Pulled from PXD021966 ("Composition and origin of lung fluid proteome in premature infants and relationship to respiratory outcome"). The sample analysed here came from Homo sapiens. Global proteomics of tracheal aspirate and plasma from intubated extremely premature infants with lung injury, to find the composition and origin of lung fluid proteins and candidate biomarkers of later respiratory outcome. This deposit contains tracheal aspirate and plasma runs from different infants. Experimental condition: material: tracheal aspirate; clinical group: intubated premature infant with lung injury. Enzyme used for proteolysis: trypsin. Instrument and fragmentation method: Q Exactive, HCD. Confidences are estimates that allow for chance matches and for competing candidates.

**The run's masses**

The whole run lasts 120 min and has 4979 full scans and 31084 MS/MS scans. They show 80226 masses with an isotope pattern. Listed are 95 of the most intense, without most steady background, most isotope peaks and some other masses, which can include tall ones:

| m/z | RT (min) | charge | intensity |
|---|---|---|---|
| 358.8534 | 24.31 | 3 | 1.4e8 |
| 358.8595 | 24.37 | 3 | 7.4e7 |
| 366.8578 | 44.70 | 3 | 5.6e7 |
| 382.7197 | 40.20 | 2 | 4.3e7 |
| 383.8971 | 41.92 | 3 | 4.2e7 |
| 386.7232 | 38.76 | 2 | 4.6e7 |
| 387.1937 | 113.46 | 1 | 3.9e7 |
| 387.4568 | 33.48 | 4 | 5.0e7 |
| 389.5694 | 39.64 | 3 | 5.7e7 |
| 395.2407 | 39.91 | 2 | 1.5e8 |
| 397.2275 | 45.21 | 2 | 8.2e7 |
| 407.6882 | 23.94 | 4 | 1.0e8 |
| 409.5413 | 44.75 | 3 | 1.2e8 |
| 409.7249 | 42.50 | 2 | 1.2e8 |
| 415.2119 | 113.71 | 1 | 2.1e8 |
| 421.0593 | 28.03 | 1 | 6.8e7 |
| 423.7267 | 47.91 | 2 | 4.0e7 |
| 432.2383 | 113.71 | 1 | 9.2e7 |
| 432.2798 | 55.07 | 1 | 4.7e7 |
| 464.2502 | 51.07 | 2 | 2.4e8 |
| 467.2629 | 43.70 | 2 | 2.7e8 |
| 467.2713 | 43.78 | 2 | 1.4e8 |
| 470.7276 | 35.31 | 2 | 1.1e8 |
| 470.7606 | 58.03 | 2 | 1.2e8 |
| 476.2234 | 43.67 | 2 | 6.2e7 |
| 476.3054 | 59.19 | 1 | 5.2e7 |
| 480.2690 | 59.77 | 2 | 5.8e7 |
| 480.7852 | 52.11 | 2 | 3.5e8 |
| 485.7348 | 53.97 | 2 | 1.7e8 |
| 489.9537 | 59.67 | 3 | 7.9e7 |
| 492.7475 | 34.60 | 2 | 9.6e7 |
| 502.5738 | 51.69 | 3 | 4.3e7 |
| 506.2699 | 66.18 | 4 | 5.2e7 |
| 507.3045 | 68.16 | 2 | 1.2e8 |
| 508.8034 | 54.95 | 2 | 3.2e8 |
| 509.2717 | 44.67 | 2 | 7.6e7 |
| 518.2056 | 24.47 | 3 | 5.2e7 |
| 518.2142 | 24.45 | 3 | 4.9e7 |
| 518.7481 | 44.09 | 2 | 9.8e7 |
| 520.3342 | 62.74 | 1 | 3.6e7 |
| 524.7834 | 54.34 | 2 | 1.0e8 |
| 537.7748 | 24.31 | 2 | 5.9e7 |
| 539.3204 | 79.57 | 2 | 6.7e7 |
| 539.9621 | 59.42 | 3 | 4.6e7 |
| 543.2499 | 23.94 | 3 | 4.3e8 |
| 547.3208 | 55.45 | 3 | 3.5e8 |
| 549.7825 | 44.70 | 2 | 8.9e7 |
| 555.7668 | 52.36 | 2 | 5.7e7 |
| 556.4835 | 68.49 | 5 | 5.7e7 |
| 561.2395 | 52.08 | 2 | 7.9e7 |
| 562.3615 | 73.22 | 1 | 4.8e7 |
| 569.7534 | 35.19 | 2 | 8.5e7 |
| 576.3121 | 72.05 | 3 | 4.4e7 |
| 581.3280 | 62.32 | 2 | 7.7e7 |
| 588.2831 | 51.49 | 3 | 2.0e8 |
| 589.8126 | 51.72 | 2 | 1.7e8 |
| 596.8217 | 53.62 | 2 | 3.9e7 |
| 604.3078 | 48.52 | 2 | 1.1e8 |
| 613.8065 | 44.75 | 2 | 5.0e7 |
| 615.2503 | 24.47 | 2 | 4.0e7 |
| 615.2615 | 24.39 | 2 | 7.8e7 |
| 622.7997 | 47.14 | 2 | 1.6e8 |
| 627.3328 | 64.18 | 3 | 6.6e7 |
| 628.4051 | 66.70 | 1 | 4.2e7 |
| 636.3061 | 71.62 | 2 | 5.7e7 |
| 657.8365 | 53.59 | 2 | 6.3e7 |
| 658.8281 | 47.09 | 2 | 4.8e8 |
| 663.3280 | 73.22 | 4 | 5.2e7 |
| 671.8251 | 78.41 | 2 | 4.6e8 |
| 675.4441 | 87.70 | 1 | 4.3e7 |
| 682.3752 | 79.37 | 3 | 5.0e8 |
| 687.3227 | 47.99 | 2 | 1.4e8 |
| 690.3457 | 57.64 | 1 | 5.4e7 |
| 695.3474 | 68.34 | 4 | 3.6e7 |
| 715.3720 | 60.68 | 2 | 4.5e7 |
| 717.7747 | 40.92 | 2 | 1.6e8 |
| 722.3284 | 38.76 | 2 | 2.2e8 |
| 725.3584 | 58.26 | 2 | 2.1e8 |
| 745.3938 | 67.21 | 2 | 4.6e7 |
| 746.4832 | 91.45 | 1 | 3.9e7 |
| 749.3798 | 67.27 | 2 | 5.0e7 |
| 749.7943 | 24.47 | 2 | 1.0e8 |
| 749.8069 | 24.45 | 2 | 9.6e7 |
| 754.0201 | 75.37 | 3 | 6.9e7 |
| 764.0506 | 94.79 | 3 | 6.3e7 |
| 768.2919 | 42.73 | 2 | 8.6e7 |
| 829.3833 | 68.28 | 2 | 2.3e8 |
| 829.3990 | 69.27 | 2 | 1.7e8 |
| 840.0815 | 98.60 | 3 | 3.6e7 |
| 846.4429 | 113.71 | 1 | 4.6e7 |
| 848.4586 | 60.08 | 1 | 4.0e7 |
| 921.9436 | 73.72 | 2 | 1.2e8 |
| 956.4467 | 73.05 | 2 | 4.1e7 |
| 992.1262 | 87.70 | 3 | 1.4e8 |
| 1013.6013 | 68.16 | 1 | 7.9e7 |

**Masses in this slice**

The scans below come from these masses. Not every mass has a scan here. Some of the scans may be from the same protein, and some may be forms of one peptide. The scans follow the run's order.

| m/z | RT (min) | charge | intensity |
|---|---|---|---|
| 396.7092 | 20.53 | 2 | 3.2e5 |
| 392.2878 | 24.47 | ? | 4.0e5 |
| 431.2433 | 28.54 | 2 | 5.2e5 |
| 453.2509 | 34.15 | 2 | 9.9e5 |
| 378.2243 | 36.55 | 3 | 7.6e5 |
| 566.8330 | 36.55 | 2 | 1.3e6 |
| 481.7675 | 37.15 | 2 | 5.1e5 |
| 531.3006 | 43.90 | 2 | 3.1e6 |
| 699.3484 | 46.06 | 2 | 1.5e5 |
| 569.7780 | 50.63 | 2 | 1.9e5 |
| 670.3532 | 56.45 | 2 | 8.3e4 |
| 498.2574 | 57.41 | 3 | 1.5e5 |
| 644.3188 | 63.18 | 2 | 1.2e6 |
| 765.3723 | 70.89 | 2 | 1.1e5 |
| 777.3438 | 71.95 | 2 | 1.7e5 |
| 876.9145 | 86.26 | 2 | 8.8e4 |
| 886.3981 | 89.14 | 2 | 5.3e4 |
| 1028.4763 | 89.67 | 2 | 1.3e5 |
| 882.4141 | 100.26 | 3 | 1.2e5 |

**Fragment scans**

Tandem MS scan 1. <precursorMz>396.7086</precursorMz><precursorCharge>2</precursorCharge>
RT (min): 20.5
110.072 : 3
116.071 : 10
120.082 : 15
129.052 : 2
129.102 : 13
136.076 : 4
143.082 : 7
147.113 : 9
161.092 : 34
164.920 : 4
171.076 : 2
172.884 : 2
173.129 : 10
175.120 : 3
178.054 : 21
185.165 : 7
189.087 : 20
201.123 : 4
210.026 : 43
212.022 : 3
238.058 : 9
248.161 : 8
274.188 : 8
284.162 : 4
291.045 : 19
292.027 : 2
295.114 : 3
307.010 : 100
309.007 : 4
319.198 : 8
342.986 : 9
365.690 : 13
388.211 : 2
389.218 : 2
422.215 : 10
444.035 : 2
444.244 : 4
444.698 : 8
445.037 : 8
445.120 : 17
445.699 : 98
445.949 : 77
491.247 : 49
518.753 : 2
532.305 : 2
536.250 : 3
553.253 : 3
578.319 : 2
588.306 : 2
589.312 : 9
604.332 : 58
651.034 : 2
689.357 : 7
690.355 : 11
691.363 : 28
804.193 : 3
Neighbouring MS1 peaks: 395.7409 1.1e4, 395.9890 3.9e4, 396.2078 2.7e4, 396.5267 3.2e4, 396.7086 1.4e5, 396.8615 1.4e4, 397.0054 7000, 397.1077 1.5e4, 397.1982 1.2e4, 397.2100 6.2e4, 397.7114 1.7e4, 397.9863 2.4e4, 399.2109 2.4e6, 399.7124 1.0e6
Assignment: TSLGDATK - 99%
Ion assignments:
- y1-H2O, 129.102
- y1, 147.113
- a2, 161.092
- b2-H2O, 171.076
- b2, 189.087
- y2, 248.161
- b3-H2O, 284.162
- y3, 319.198
- y5, 491.247
- y6, 604.332
- y7, 691.363

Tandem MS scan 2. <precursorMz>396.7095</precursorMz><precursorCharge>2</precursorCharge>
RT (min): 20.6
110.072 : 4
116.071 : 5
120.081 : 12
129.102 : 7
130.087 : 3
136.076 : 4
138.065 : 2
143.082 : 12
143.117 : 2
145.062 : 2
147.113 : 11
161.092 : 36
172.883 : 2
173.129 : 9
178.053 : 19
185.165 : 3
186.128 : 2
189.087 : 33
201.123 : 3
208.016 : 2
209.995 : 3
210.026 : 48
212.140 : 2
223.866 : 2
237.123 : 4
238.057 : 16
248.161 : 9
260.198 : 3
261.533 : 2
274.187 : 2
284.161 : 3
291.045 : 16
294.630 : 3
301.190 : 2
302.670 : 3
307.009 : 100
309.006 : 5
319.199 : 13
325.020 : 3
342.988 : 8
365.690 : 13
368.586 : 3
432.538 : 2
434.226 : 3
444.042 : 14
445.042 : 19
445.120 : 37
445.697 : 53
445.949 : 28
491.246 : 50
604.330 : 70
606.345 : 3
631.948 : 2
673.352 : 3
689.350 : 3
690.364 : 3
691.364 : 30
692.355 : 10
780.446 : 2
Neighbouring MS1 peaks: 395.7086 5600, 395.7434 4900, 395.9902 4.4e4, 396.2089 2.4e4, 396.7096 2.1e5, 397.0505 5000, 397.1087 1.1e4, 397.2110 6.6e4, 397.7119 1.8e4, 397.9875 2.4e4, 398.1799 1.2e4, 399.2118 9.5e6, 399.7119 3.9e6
Same precursor as scan 1 and at about the same time. Recurring here: that scan's b2, y1, y2, y3, y5, y6 and y7.
Assignment: TSLGDATK - 99%
Ion assignments:
- y1-H2O, 129.102
- y1-NH3, 130.087
- y1, 147.113
- a2, 161.092
- b2, 189.087
- y5-H2O^2, 237.123
- y2, 248.161
- b3-H2O, 284.161
- y3-H2O, 301.190
- y6^2, 302.670
- y3, 319.199
- y4, 434.226
- y5, 491.246
- y6, 604.330
- y7-H2O, 673.352
- y7, 691.364

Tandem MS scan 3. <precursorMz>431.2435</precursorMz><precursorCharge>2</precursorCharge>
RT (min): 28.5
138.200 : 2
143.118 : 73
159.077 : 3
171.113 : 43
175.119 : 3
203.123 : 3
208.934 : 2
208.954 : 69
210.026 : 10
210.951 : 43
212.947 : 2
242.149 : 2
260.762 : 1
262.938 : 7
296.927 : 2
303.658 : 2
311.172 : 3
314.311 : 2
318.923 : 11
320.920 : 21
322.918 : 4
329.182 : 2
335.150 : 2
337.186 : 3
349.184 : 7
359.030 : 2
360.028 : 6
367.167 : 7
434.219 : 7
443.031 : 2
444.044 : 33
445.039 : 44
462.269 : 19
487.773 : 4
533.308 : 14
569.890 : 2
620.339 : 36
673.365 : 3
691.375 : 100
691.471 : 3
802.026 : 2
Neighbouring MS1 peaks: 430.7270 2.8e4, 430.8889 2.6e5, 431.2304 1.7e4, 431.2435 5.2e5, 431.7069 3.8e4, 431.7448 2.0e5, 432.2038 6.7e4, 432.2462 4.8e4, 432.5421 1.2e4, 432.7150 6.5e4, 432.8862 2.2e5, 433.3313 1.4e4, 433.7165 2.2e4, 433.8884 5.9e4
Assignment: AVASALSSR - 99%
Ion assignments:
- a2, 143.118
- int(AS), 159.077
- b2, 171.113
- y1, 175.119
- b3, 242.149
- b4-H2O, 311.172
- b4, 329.182
- y7-H2O^2, 337.186
- y3, 349.184
- y4, 462.269
- y5, 533.308
- y6, 620.339
- y7-H2O, 673.365
- y7, 691.375

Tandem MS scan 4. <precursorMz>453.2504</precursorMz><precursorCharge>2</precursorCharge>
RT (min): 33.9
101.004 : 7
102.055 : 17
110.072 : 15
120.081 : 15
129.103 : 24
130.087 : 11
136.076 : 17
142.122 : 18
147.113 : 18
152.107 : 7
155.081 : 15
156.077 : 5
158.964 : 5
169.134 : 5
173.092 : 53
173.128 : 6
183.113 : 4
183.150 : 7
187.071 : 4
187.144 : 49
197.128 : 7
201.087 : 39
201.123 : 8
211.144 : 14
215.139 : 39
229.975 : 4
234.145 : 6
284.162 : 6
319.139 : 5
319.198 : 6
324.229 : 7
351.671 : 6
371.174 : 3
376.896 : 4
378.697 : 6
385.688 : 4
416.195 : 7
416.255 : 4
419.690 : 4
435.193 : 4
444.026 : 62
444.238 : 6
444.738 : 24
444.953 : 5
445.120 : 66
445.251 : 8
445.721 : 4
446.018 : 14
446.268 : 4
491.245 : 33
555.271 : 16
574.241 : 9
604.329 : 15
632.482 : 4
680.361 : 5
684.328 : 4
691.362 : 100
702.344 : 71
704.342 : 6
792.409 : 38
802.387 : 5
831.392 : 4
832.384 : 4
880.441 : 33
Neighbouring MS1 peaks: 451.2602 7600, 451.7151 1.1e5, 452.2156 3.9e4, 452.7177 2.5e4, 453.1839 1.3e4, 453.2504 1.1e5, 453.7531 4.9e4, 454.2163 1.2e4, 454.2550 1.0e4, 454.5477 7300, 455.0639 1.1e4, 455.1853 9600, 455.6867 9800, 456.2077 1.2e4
Compared with scan 2, the neutral mass is about 113.08 Da heavier. Shared peaks include that scan's y1, y3, y5, y6 and y7.
Assignment: LTSLGDATK - 99%
Ion assignments:
- y1-H2O, 129.103
- y1-NH3, 130.087
- y1, 147.113
- a2, 187.144
- b2-H2O, 197.128
- b2, 215.139
- b3-H2O, 284.162
- y3, 319.198
- p-NH3^2, 444.738
- y5, 491.245
- y6, 604.329
- y7, 691.362
- y8, 792.409

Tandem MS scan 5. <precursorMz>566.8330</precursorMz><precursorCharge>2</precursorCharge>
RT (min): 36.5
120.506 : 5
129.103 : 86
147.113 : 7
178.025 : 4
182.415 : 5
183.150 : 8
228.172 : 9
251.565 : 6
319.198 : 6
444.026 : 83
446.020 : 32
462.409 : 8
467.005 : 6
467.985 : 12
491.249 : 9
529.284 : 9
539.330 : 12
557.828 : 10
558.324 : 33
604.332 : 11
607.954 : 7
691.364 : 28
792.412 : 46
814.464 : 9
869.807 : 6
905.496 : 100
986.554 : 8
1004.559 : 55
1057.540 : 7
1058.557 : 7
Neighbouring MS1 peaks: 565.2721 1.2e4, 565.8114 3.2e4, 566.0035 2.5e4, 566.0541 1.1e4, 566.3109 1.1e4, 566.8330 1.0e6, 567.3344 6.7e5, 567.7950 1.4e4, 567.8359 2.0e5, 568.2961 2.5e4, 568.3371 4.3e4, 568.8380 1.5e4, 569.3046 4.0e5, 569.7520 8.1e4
Against scan 4, this peptide measures about 227.17 Da heavier. Recurring here: scan 4's y1, y3, y5, y6, y7 and y8.
Assignment: KVLTSLGDATK - 99%
Ion assignments:
- y1-H2O, 129.103
- y1, 147.113
- b2, 228.172
- y3, 319.198
- y5, 491.249
- p-H2O^2, 557.828
- p-NH3^2, 558.324
- y6, 604.332
- y7, 691.364
- y8, 792.412
- b8, 814.464
- y9, 905.496
- b10, 986.554
- y10, 1004.559

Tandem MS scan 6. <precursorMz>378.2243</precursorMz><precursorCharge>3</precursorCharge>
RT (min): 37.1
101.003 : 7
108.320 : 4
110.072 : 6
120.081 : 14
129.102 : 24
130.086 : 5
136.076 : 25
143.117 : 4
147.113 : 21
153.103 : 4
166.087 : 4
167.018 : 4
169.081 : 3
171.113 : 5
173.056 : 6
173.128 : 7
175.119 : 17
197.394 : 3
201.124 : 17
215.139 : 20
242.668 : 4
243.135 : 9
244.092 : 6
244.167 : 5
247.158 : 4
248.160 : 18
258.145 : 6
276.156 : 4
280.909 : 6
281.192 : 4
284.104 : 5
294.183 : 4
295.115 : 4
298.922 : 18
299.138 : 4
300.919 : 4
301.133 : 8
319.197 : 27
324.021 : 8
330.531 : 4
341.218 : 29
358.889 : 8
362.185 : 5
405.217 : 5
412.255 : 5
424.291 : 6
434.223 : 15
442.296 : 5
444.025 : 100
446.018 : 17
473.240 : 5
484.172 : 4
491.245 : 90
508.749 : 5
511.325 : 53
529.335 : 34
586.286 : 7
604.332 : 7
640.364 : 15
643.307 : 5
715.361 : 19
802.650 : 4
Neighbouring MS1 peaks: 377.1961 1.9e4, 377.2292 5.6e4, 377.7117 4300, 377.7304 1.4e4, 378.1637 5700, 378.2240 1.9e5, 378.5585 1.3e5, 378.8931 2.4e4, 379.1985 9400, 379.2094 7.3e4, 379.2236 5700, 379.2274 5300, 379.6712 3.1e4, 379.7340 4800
The same neutral mass as scan 5, in a different charge state. The peaks in common include that scan's y1, y3, y5 and y6.
Assignment: KVLTSLGDATK - 99%
Ion assignments:
- y1-H2O, 129.102
- y1-NH3, 130.086
- y1, 147.113
- int(GDA), 244.092
- y2, 248.160
- int(SLG), 258.145
- y3, 319.197
- b7-H2O^2, 341.218
- b4-H2O, 424.291
- y4, 434.223
- b4, 442.296
- y5-H2O, 473.240
- y5, 491.245
- b5-H2O, 511.325
- b5, 529.335
- y6, 604.332

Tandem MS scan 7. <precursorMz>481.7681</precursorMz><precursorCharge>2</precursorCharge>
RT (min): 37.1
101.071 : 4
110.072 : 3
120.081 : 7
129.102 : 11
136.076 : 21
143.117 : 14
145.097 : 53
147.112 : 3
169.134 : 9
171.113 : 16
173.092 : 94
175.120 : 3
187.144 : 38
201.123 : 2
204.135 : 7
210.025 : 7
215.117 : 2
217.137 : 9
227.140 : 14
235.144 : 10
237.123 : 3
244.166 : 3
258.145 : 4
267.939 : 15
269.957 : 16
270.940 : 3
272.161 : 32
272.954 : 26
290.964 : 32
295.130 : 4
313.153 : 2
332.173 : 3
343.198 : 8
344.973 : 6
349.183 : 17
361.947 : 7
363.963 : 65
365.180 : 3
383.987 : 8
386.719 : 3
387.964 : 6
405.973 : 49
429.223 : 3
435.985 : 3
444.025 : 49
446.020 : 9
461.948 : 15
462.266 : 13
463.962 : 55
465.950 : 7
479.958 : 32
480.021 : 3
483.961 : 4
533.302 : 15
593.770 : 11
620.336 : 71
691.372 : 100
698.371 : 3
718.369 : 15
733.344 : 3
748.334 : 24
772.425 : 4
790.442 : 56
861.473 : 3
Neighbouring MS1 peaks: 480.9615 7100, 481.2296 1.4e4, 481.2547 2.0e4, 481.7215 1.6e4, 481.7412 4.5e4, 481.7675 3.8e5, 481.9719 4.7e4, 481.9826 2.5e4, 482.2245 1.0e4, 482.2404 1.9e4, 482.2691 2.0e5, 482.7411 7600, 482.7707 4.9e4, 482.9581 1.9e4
Relative to scan 3, the neutral mass is about 101.05 Da heavier. Recurring here: scan 3's y1, y3, y4, y5, y6 and y7. Moved by the same mass: that scan's b2 to 272.161 (b3 here), b3 to 343.198 (b4 here).
Assignment: TAVASALSSR - 99%
Ion assignments:
- int(AV-CO), 143.117
- a2, 145.097
- int(AV), 171.113
- b2, 173.092
- y1, 175.120
- int(LS), 201.123
- a3, 244.166
- int(VAS), 258.145
- b3, 272.161
- b4, 343.198
- y3, 349.183
- y8-H2O^2, 386.719
- y4, 462.266
- y5, 533.302
- y6, 620.336
- y7, 691.372
- y8-H2O, 772.425
- y8, 790.442
- y9, 861.473

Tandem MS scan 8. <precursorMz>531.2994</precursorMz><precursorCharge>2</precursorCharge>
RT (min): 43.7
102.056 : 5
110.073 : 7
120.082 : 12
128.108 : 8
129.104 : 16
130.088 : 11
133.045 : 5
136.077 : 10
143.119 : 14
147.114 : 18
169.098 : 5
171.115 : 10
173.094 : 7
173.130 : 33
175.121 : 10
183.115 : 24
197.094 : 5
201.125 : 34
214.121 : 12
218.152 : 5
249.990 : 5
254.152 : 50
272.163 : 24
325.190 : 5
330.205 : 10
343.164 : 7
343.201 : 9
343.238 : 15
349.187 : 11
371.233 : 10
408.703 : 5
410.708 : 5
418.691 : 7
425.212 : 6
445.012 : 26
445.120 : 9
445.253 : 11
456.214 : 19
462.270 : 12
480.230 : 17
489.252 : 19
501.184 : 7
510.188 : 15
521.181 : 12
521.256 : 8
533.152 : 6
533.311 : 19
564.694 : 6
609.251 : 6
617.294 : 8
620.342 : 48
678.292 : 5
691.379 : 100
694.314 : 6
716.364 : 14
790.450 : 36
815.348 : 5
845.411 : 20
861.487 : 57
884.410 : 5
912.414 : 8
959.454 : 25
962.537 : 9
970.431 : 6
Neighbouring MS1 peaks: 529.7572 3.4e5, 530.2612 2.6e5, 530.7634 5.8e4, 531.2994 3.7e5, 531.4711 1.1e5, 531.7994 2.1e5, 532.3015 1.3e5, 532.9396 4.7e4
Relative to scan 7, the neutral mass is about 99.06 Da heavier. The peaks in common include that scan's y1, y3, y4, y5, y6, y7, y8 and y9. Shifted by that mass: that scan's b2 to 272.163 (b3 here), b3 to 371.233 (b4 here).
Assignment: VTAVASALSSR - 99%
Ion assignments:
- int(AV-CO), 143.119
- int(AV), 171.115
- int(TA), 173.094
- a2, 173.130
- y1, 175.121
- b2-H2O, 183.115
- b2, 201.125
- b3-H2O, 254.152
- b3, 272.163
- int(TAVA), 343.201
- a4, 343.238
- y3, 349.187
- b4, 371.233
- y4, 462.270
- y5, 533.311
- y6, 620.342
- y7, 691.379
- y8, 790.450
- y9, 861.487
- y10, 962.537

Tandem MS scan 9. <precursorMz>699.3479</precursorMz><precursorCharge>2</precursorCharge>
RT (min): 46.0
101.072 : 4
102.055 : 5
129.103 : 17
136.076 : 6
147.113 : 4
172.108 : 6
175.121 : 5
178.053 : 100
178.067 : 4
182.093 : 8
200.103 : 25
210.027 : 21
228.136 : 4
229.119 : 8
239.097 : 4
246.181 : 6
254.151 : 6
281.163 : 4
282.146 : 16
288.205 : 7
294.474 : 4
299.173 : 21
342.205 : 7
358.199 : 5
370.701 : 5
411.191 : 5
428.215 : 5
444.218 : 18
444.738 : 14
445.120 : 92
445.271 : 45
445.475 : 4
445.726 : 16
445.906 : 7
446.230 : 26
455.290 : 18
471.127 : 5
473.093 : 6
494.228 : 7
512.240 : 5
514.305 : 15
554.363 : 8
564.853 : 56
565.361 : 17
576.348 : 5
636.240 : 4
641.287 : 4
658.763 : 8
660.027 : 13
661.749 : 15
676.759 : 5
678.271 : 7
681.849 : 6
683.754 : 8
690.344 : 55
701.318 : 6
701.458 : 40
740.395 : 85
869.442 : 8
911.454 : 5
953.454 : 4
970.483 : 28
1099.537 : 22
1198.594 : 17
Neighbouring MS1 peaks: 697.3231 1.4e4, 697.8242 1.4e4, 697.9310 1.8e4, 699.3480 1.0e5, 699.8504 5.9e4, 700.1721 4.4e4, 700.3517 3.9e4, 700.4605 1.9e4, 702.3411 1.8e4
Assignment: QAVETEPEPELR - 99%
Ion assignments:
- a1, 101.072
- imm. E, 102.055
- a2, 172.108
- y1, 175.121
- b2-H2O, 182.093
- b2, 200.103
- b3-H2O, 281.163
- b3-NH3, 282.146
- y2, 288.205
- b3, 299.173
- y6^2, 370.701
- b4-NH3, 411.191
- b4, 428.215
- b5-NH3, 512.240
- y4, 514.305
- b6-NH3, 641.287
- p-H2O^2, 690.344
- y6, 740.395
- y7, 869.442
- y8-NH3, 953.454
- y8, 970.483
- y9, 1099.537
- y10, 1198.594

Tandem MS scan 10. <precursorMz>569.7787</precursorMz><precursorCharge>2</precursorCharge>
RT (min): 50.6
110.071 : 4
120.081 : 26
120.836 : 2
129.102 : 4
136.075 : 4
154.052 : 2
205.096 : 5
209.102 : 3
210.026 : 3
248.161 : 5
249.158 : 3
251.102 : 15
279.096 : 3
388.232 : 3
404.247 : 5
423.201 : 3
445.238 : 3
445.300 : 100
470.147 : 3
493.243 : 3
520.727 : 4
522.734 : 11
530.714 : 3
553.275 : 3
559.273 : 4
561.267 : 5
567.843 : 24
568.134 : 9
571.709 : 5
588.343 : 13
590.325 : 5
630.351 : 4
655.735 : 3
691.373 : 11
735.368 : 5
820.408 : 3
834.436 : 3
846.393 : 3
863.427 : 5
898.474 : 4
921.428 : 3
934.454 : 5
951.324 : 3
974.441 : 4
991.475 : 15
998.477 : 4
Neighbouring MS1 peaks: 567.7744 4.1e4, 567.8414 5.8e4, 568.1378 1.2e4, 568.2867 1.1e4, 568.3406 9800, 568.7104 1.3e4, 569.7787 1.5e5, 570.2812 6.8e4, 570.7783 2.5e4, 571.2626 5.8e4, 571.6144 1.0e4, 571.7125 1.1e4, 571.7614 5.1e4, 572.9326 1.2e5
Assignment: FGNETWGVTK - 99%
Ion assignments:
- imm. F, 120.081
- y1-H2O, 129.102
- b2, 205.096
- y2, 248.161
- y4, 404.247
- p-NH3^2, 561.267
- y5, 590.325
- y6, 691.373
- y7, 820.408
- y8, 934.454
- y9, 991.475

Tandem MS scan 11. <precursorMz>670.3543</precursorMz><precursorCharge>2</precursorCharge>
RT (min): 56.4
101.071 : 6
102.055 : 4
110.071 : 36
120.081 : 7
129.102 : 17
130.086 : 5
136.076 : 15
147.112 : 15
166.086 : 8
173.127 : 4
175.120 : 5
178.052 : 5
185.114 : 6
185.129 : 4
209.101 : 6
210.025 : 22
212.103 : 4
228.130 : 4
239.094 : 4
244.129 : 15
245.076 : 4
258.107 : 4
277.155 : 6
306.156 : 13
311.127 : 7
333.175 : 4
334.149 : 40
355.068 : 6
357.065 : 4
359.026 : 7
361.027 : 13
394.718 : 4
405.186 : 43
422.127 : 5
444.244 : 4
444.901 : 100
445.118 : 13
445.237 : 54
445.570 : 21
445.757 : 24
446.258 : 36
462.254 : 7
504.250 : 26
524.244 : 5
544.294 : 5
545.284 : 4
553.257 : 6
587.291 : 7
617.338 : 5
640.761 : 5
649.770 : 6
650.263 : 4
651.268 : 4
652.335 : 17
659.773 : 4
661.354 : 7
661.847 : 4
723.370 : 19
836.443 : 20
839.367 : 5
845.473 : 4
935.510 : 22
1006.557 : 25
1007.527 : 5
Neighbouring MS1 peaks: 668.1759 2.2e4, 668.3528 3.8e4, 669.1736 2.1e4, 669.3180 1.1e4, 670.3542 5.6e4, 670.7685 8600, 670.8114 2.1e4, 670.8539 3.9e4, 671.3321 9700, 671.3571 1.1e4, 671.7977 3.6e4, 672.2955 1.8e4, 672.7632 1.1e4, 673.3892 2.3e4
Assignment: VN[Ammonia-loss]HAVLAVGYGEK - 70% / other - 30%
Ion assignments:
- imm. E, 102.055
- imm. H, 110.071
- y1-H2O, 129.102
- y1-NH3, 130.086
- imm. Y, 136.076
- y1, 147.112
- a3, 306.156
- y3, 333.175
- b3, 334.149
- b4, 405.186
- b5, 504.250
- y5, 553.257
- b6, 617.338
- y6, 652.335
- p-H2O^2, 661.354
- p-NH3^2, 661.847
- y7, 723.370
- y8, 836.443
- y9, 935.510
- y10, 1006.557
- b10, 1007.527

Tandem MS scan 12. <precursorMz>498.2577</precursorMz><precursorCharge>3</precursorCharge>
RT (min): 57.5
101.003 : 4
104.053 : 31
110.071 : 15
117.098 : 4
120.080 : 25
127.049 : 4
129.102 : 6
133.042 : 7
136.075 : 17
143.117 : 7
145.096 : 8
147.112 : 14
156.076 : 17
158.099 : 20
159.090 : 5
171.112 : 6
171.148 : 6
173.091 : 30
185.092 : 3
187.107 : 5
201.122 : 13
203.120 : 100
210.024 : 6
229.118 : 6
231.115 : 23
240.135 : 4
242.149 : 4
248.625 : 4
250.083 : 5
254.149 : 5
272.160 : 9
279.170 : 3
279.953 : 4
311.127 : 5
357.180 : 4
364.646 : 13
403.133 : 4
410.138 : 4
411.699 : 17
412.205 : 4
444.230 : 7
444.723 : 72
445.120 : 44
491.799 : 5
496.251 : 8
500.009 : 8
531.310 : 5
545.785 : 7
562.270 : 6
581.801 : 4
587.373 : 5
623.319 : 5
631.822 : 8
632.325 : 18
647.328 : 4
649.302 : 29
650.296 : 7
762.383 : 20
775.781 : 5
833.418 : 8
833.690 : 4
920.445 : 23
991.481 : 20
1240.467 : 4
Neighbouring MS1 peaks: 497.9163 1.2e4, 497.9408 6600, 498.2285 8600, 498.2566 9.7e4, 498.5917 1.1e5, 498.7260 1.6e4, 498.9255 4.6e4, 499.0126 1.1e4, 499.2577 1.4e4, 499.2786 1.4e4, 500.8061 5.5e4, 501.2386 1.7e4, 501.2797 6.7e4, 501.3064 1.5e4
Assignment: MVTAVASALSSRYH - 99%
Ion assignments:
- imm. M, 104.053
- imm. H, 110.071
- imm. Y, 136.075
- int(AV-CO), 143.117
- int(TA-CO), 145.096
- y1, 156.076
- int(AV), 171.112
- int(TA), 173.091
- int(VT), 201.122
- a2, 203.120
- b2, 231.115
- int(AVA), 242.149
- int(VTA-H2O), 254.149
- int(VTA), 272.160
- y9^2, 496.251
- y10^2, 545.785
- y4, 562.270
- y12-NH3^2, 623.319
- y12^2, 631.822
- y5, 649.302
- y6, 762.383
- y7, 833.418
- y8, 920.445
- y9, 991.481

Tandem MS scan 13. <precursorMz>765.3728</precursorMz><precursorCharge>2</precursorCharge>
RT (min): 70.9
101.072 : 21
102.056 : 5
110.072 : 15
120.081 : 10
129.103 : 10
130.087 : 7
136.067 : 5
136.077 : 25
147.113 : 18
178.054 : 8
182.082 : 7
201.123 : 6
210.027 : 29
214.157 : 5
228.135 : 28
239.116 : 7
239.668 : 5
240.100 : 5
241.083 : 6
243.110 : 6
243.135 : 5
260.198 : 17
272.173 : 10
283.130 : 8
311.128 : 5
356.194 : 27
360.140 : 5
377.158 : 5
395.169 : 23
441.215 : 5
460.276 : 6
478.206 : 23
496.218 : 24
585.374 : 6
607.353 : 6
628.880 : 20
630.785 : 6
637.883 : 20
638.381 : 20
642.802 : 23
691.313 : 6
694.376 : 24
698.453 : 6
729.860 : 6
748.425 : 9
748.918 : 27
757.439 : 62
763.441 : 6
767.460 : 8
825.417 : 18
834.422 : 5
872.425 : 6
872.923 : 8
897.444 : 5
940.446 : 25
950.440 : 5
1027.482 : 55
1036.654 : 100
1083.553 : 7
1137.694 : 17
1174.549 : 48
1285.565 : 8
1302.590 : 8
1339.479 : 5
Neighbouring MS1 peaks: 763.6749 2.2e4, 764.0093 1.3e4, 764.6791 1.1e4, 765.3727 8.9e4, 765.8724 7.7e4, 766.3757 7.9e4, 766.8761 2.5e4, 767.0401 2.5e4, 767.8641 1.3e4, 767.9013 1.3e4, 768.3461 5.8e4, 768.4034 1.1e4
Assignment: LNQFSDMSFAEIK - 99%
Ion assignments:
- imm. Q, 101.072
- imm. E, 102.056
- imm. F, 120.081
- y1-H2O, 129.103
- y1-NH3, 130.087
- y1, 147.113
- b2, 228.135
- y2, 260.198
- b3, 356.194
- y4, 460.276
- y5, 607.353
- y11-H2O^2, 642.802
- y6, 694.376
- y7, 825.417
- y8, 940.446
- y9, 1027.482
- y10, 1174.549
- y11-NH3, 1285.565

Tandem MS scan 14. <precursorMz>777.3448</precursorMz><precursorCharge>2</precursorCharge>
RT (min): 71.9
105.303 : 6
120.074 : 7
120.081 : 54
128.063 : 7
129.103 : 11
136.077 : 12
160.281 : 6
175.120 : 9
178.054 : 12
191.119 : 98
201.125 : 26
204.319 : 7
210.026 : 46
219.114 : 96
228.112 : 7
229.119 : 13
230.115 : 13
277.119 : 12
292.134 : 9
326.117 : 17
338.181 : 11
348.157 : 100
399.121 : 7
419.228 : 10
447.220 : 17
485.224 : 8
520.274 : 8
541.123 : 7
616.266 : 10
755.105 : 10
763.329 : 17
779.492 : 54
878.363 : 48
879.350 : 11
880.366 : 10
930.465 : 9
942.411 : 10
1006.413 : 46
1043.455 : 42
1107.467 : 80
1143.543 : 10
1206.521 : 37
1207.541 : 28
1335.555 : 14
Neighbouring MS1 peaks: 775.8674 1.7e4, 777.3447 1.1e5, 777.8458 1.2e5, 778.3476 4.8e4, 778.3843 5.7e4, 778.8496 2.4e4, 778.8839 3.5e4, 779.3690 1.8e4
Assignment: AFEVTQDFMM[Oxidation]YR - 85% / AFEVTQDFM[Oxidation]MYR - 15%
Ion assignments, taking the likeliest candidate:
- imm. F, 120.081
- imm. Y, 136.077
- y1, 175.120
- a2, 191.119
- int(VT), 201.125
- b2, 219.114
- int(EV), 229.119
- int(TQ), 230.115
- int(FE), 277.119
- y2, 338.181
- b3, 348.157
- a4, 419.228
- b4, 447.220
- y3, 485.224
- y4, 616.266
- y5, 763.329
- y6, 878.363
- y7, 1006.413
- y8, 1107.467
- y9, 1206.521
- y10, 1335.555

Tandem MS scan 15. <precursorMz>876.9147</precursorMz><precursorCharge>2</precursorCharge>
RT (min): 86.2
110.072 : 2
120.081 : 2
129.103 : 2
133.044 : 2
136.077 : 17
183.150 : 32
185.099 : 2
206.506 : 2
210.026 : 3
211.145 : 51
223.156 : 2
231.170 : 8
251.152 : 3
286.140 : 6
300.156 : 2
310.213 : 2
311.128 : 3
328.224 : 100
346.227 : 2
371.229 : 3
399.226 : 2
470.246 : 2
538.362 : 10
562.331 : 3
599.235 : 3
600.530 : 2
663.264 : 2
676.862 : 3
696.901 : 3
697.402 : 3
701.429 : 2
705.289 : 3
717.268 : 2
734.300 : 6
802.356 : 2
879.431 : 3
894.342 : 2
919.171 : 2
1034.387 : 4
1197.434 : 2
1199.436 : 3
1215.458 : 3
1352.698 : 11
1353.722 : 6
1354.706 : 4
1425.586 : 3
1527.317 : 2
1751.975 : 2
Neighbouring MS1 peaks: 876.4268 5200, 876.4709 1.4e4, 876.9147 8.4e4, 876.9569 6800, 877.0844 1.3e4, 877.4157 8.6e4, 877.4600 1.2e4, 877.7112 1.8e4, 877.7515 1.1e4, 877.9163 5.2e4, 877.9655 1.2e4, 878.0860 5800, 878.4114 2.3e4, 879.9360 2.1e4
Assignment: NM[Oxidation]C[Carbamidomethyl]GLAAC[Carbamidomethyl]ASYPIPLV - 90%
Ion assignments:
- imm. C(cam), 133.044
- imm. Y, 136.077
- int(PI-CO), 183.150
- int(PI), 211.145
- y2, 231.170
- y3-H2O, 310.213
- y3, 328.224
- y5, 538.362
- b6, 663.264
- y6, 701.429
- b7-NH3, 717.268
- b7, 734.300
- b8, 894.342
- b10-H2O, 1034.387
- b11-H2O, 1197.434
- b11, 1215.458
- b13, 1425.586

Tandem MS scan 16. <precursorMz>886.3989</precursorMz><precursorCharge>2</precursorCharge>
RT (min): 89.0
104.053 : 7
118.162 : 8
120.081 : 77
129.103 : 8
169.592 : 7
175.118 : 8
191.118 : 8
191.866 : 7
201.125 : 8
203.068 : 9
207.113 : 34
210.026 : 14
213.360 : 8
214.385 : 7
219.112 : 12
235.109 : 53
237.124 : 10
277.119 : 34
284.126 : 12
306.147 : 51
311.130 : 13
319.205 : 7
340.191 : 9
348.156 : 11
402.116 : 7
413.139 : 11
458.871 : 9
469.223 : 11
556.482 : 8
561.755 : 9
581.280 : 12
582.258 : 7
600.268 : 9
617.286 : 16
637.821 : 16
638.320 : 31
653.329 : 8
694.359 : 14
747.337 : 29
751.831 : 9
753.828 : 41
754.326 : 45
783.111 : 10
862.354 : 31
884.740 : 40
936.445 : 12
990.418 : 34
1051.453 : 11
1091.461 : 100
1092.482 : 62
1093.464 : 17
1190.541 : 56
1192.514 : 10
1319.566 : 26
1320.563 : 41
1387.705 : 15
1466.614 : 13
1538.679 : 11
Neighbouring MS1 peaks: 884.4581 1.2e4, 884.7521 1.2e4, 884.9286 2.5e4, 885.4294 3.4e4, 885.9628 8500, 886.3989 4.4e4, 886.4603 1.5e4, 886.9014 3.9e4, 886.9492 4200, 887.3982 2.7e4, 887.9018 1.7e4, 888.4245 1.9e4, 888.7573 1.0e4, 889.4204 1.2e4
Assignment: SFAFEVTQDFMMYR - 99%
Ion assignments:
- imm. M, 104.053
- imm. F, 120.081
- y1, 175.118
- int(FA-CO), 191.118
- int(VT), 201.125
- a2, 207.113
- int(FA), 219.112
- b2, 235.109
- int(FE), 277.119
- b3, 306.147
- int(AFE), 348.156
- y3, 469.223
- b5, 582.258
- y4, 600.268
- y5, 747.337
- y6, 862.354
- y7, 990.418
- y8, 1091.461
- y9, 1190.541
- y10, 1319.566
- y10 M+1, 1320.563

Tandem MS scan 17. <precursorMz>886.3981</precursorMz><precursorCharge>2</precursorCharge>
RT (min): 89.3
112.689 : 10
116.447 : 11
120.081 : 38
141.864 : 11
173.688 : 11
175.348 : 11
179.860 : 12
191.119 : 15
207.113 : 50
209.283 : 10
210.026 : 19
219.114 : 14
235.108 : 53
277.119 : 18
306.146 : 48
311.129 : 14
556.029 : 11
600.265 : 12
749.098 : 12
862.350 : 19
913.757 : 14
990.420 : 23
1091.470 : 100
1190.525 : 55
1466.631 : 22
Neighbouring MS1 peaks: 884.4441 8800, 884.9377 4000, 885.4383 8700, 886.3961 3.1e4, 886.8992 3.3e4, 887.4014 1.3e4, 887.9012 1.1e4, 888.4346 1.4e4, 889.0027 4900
Same precursor as scan 16 and at about the same time. The peaks in common include scan 16's b2, b3, y4, y6, y7, y8 and y9.
Assignment: SFAFEVTQDFMMYR - 99%
Ion assignments:
- imm. F, 120.081
- int(FA-CO), 191.119
- a2, 207.113
- int(FA), 219.114
- b2, 235.108
- int(FE), 277.119
- b3, 306.146
- y4, 600.265
- y6, 862.350
- y7, 990.420
- y8, 1091.470
- y9, 1190.525
- y11, 1466.631

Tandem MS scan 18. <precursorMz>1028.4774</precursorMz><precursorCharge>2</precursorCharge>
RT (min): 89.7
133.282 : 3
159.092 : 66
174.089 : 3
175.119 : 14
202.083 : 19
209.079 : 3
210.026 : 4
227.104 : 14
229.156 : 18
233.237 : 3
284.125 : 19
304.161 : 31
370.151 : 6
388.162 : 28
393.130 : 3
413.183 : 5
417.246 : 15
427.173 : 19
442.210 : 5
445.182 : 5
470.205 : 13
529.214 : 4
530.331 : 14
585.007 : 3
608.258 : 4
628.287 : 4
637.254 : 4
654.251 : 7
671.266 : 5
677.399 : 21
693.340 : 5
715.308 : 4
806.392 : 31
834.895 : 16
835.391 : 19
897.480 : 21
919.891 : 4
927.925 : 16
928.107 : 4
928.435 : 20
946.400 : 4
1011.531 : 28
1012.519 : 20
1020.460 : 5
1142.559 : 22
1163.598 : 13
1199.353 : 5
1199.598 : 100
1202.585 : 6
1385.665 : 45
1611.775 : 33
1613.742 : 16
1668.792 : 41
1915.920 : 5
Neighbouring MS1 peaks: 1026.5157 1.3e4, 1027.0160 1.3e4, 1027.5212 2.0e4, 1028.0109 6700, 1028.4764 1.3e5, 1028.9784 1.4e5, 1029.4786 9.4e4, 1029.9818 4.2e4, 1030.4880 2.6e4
Assignment: NSWGPQ[Deamidated]WGMNGYFLIER - 98%
Ion assignments:
- imm. W, 159.092
- a2, 174.089
- y1, 175.119
- b2, 202.083
- int(PQ[Deamidated]), 227.104
- int(GPQ[Deamidated]), 284.125
- y2, 304.161
- b3-H2O, 370.151
- b3, 388.162
- int(PQ[Deamidated]W), 413.183
- y3, 417.246
- b4-H2O, 427.173
- b4, 445.182
- int(WGPQ[Deamidated]), 470.205
- y4, 530.331
- b6-NH3, 654.251
- b6, 671.266
- y5, 677.399
- y11^2, 693.340
- y13^2, 806.392
- y14^2, 834.895
- y14^2 M+1, 835.391
- y7, 897.480
- y15^2, 927.925
- y8, 1011.531
- y9, 1142.559
- y10, 1199.598
- y11, 1385.665
- y13, 1611.775
- y14, 1668.792

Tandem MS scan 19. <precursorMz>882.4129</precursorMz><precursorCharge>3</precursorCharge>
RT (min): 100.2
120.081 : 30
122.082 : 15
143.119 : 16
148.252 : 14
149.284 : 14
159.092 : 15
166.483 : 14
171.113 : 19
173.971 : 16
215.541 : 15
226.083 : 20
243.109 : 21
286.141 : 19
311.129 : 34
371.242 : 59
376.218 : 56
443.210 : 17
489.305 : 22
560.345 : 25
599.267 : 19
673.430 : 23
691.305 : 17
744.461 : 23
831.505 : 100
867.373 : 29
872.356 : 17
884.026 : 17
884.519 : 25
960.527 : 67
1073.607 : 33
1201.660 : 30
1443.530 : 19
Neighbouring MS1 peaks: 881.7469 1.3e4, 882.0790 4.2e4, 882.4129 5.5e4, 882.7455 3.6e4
Assignment: QGAC[Carbamidomethyl]GSC[Carbamidomethyl]WTFSTTGALESAIAIATGK - 90%
Ion assignments:
- imm. F, 120.081
- imm. W, 159.092
- y4, 376.218
- y5, 489.305
- y6, 560.345
- y7, 673.430
- y8, 744.461
- y9, 831.505
- y10, 960.527
- y11, 1073.607
- y13, 1201.660

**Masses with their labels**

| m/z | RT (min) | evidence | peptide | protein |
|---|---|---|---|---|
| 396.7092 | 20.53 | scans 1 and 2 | TSLGDATK | HBG1 (or a close relative) |
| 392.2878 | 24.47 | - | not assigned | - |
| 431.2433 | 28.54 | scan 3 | AVASALSSR | HBG1 (or a close relative) |
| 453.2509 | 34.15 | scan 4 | LTSLGDATK | HBG1 (or a close relative) |
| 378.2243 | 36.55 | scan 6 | KVLTSLGDATK | HBG1 (or a close relative) |
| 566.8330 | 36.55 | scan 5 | KVLTSLGDATK | HBG1 (or a close relative) |
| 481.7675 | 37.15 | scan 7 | TAVASALSSR | HBG1 (or a close relative) |
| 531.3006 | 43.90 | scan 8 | VTAVASALSSR | HBG1 (or a close relative) |
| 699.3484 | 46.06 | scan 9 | QAVETEPEPELR | APOE |
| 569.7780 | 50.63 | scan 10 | FGNETWGVTK | CALR |
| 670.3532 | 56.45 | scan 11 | VN[Ammonia-loss]HAVLAVGYGEK (uncertain) | CTSH, if the peptide is right |
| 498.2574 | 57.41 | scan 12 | MVTAVASALSSRYH | HBG1 (or a close relative) |
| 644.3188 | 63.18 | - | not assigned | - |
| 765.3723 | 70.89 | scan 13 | LNQFSDMSFAEIK | CTSH |
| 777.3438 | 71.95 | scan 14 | AFEVTQDFMM[Oxidation]YR (site uncertain) | CTSH |
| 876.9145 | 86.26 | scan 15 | NM[Oxidation]C[Carbamidomethyl]GLAAC[Carbamidomethyl]ASYPIPLV | CTSH |
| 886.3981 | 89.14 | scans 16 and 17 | SFAFEVTQDFMMYR | CTSH |
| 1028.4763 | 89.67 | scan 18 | NSWGPQ[Deamidated]WGMNGYFLIER | CTSH |
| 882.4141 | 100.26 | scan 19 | QGAC[Carbamidomethyl]GSC[Carbamidomethyl]WTFSTTGALESAIAIATGK | CTSH |

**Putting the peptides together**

- Scans 1, 2, 3, 4, 5, 6, 7, 8 and 12: 7 peptides of Hemoglobin subunit gamma-1 (HBG1, P69891). These scans cover residues 67-77 and 134-147 of its 147 residues.
- Scans 13, 14, 15, 16, 17, 18 and 19: 6 peptides of Pro-cathepsin H (CTSH, P09668). These scans cover residues 79-91, 135-160, 250-263, 301-317 and 320-335 of its 335 residues. Scan 11 may belong here too.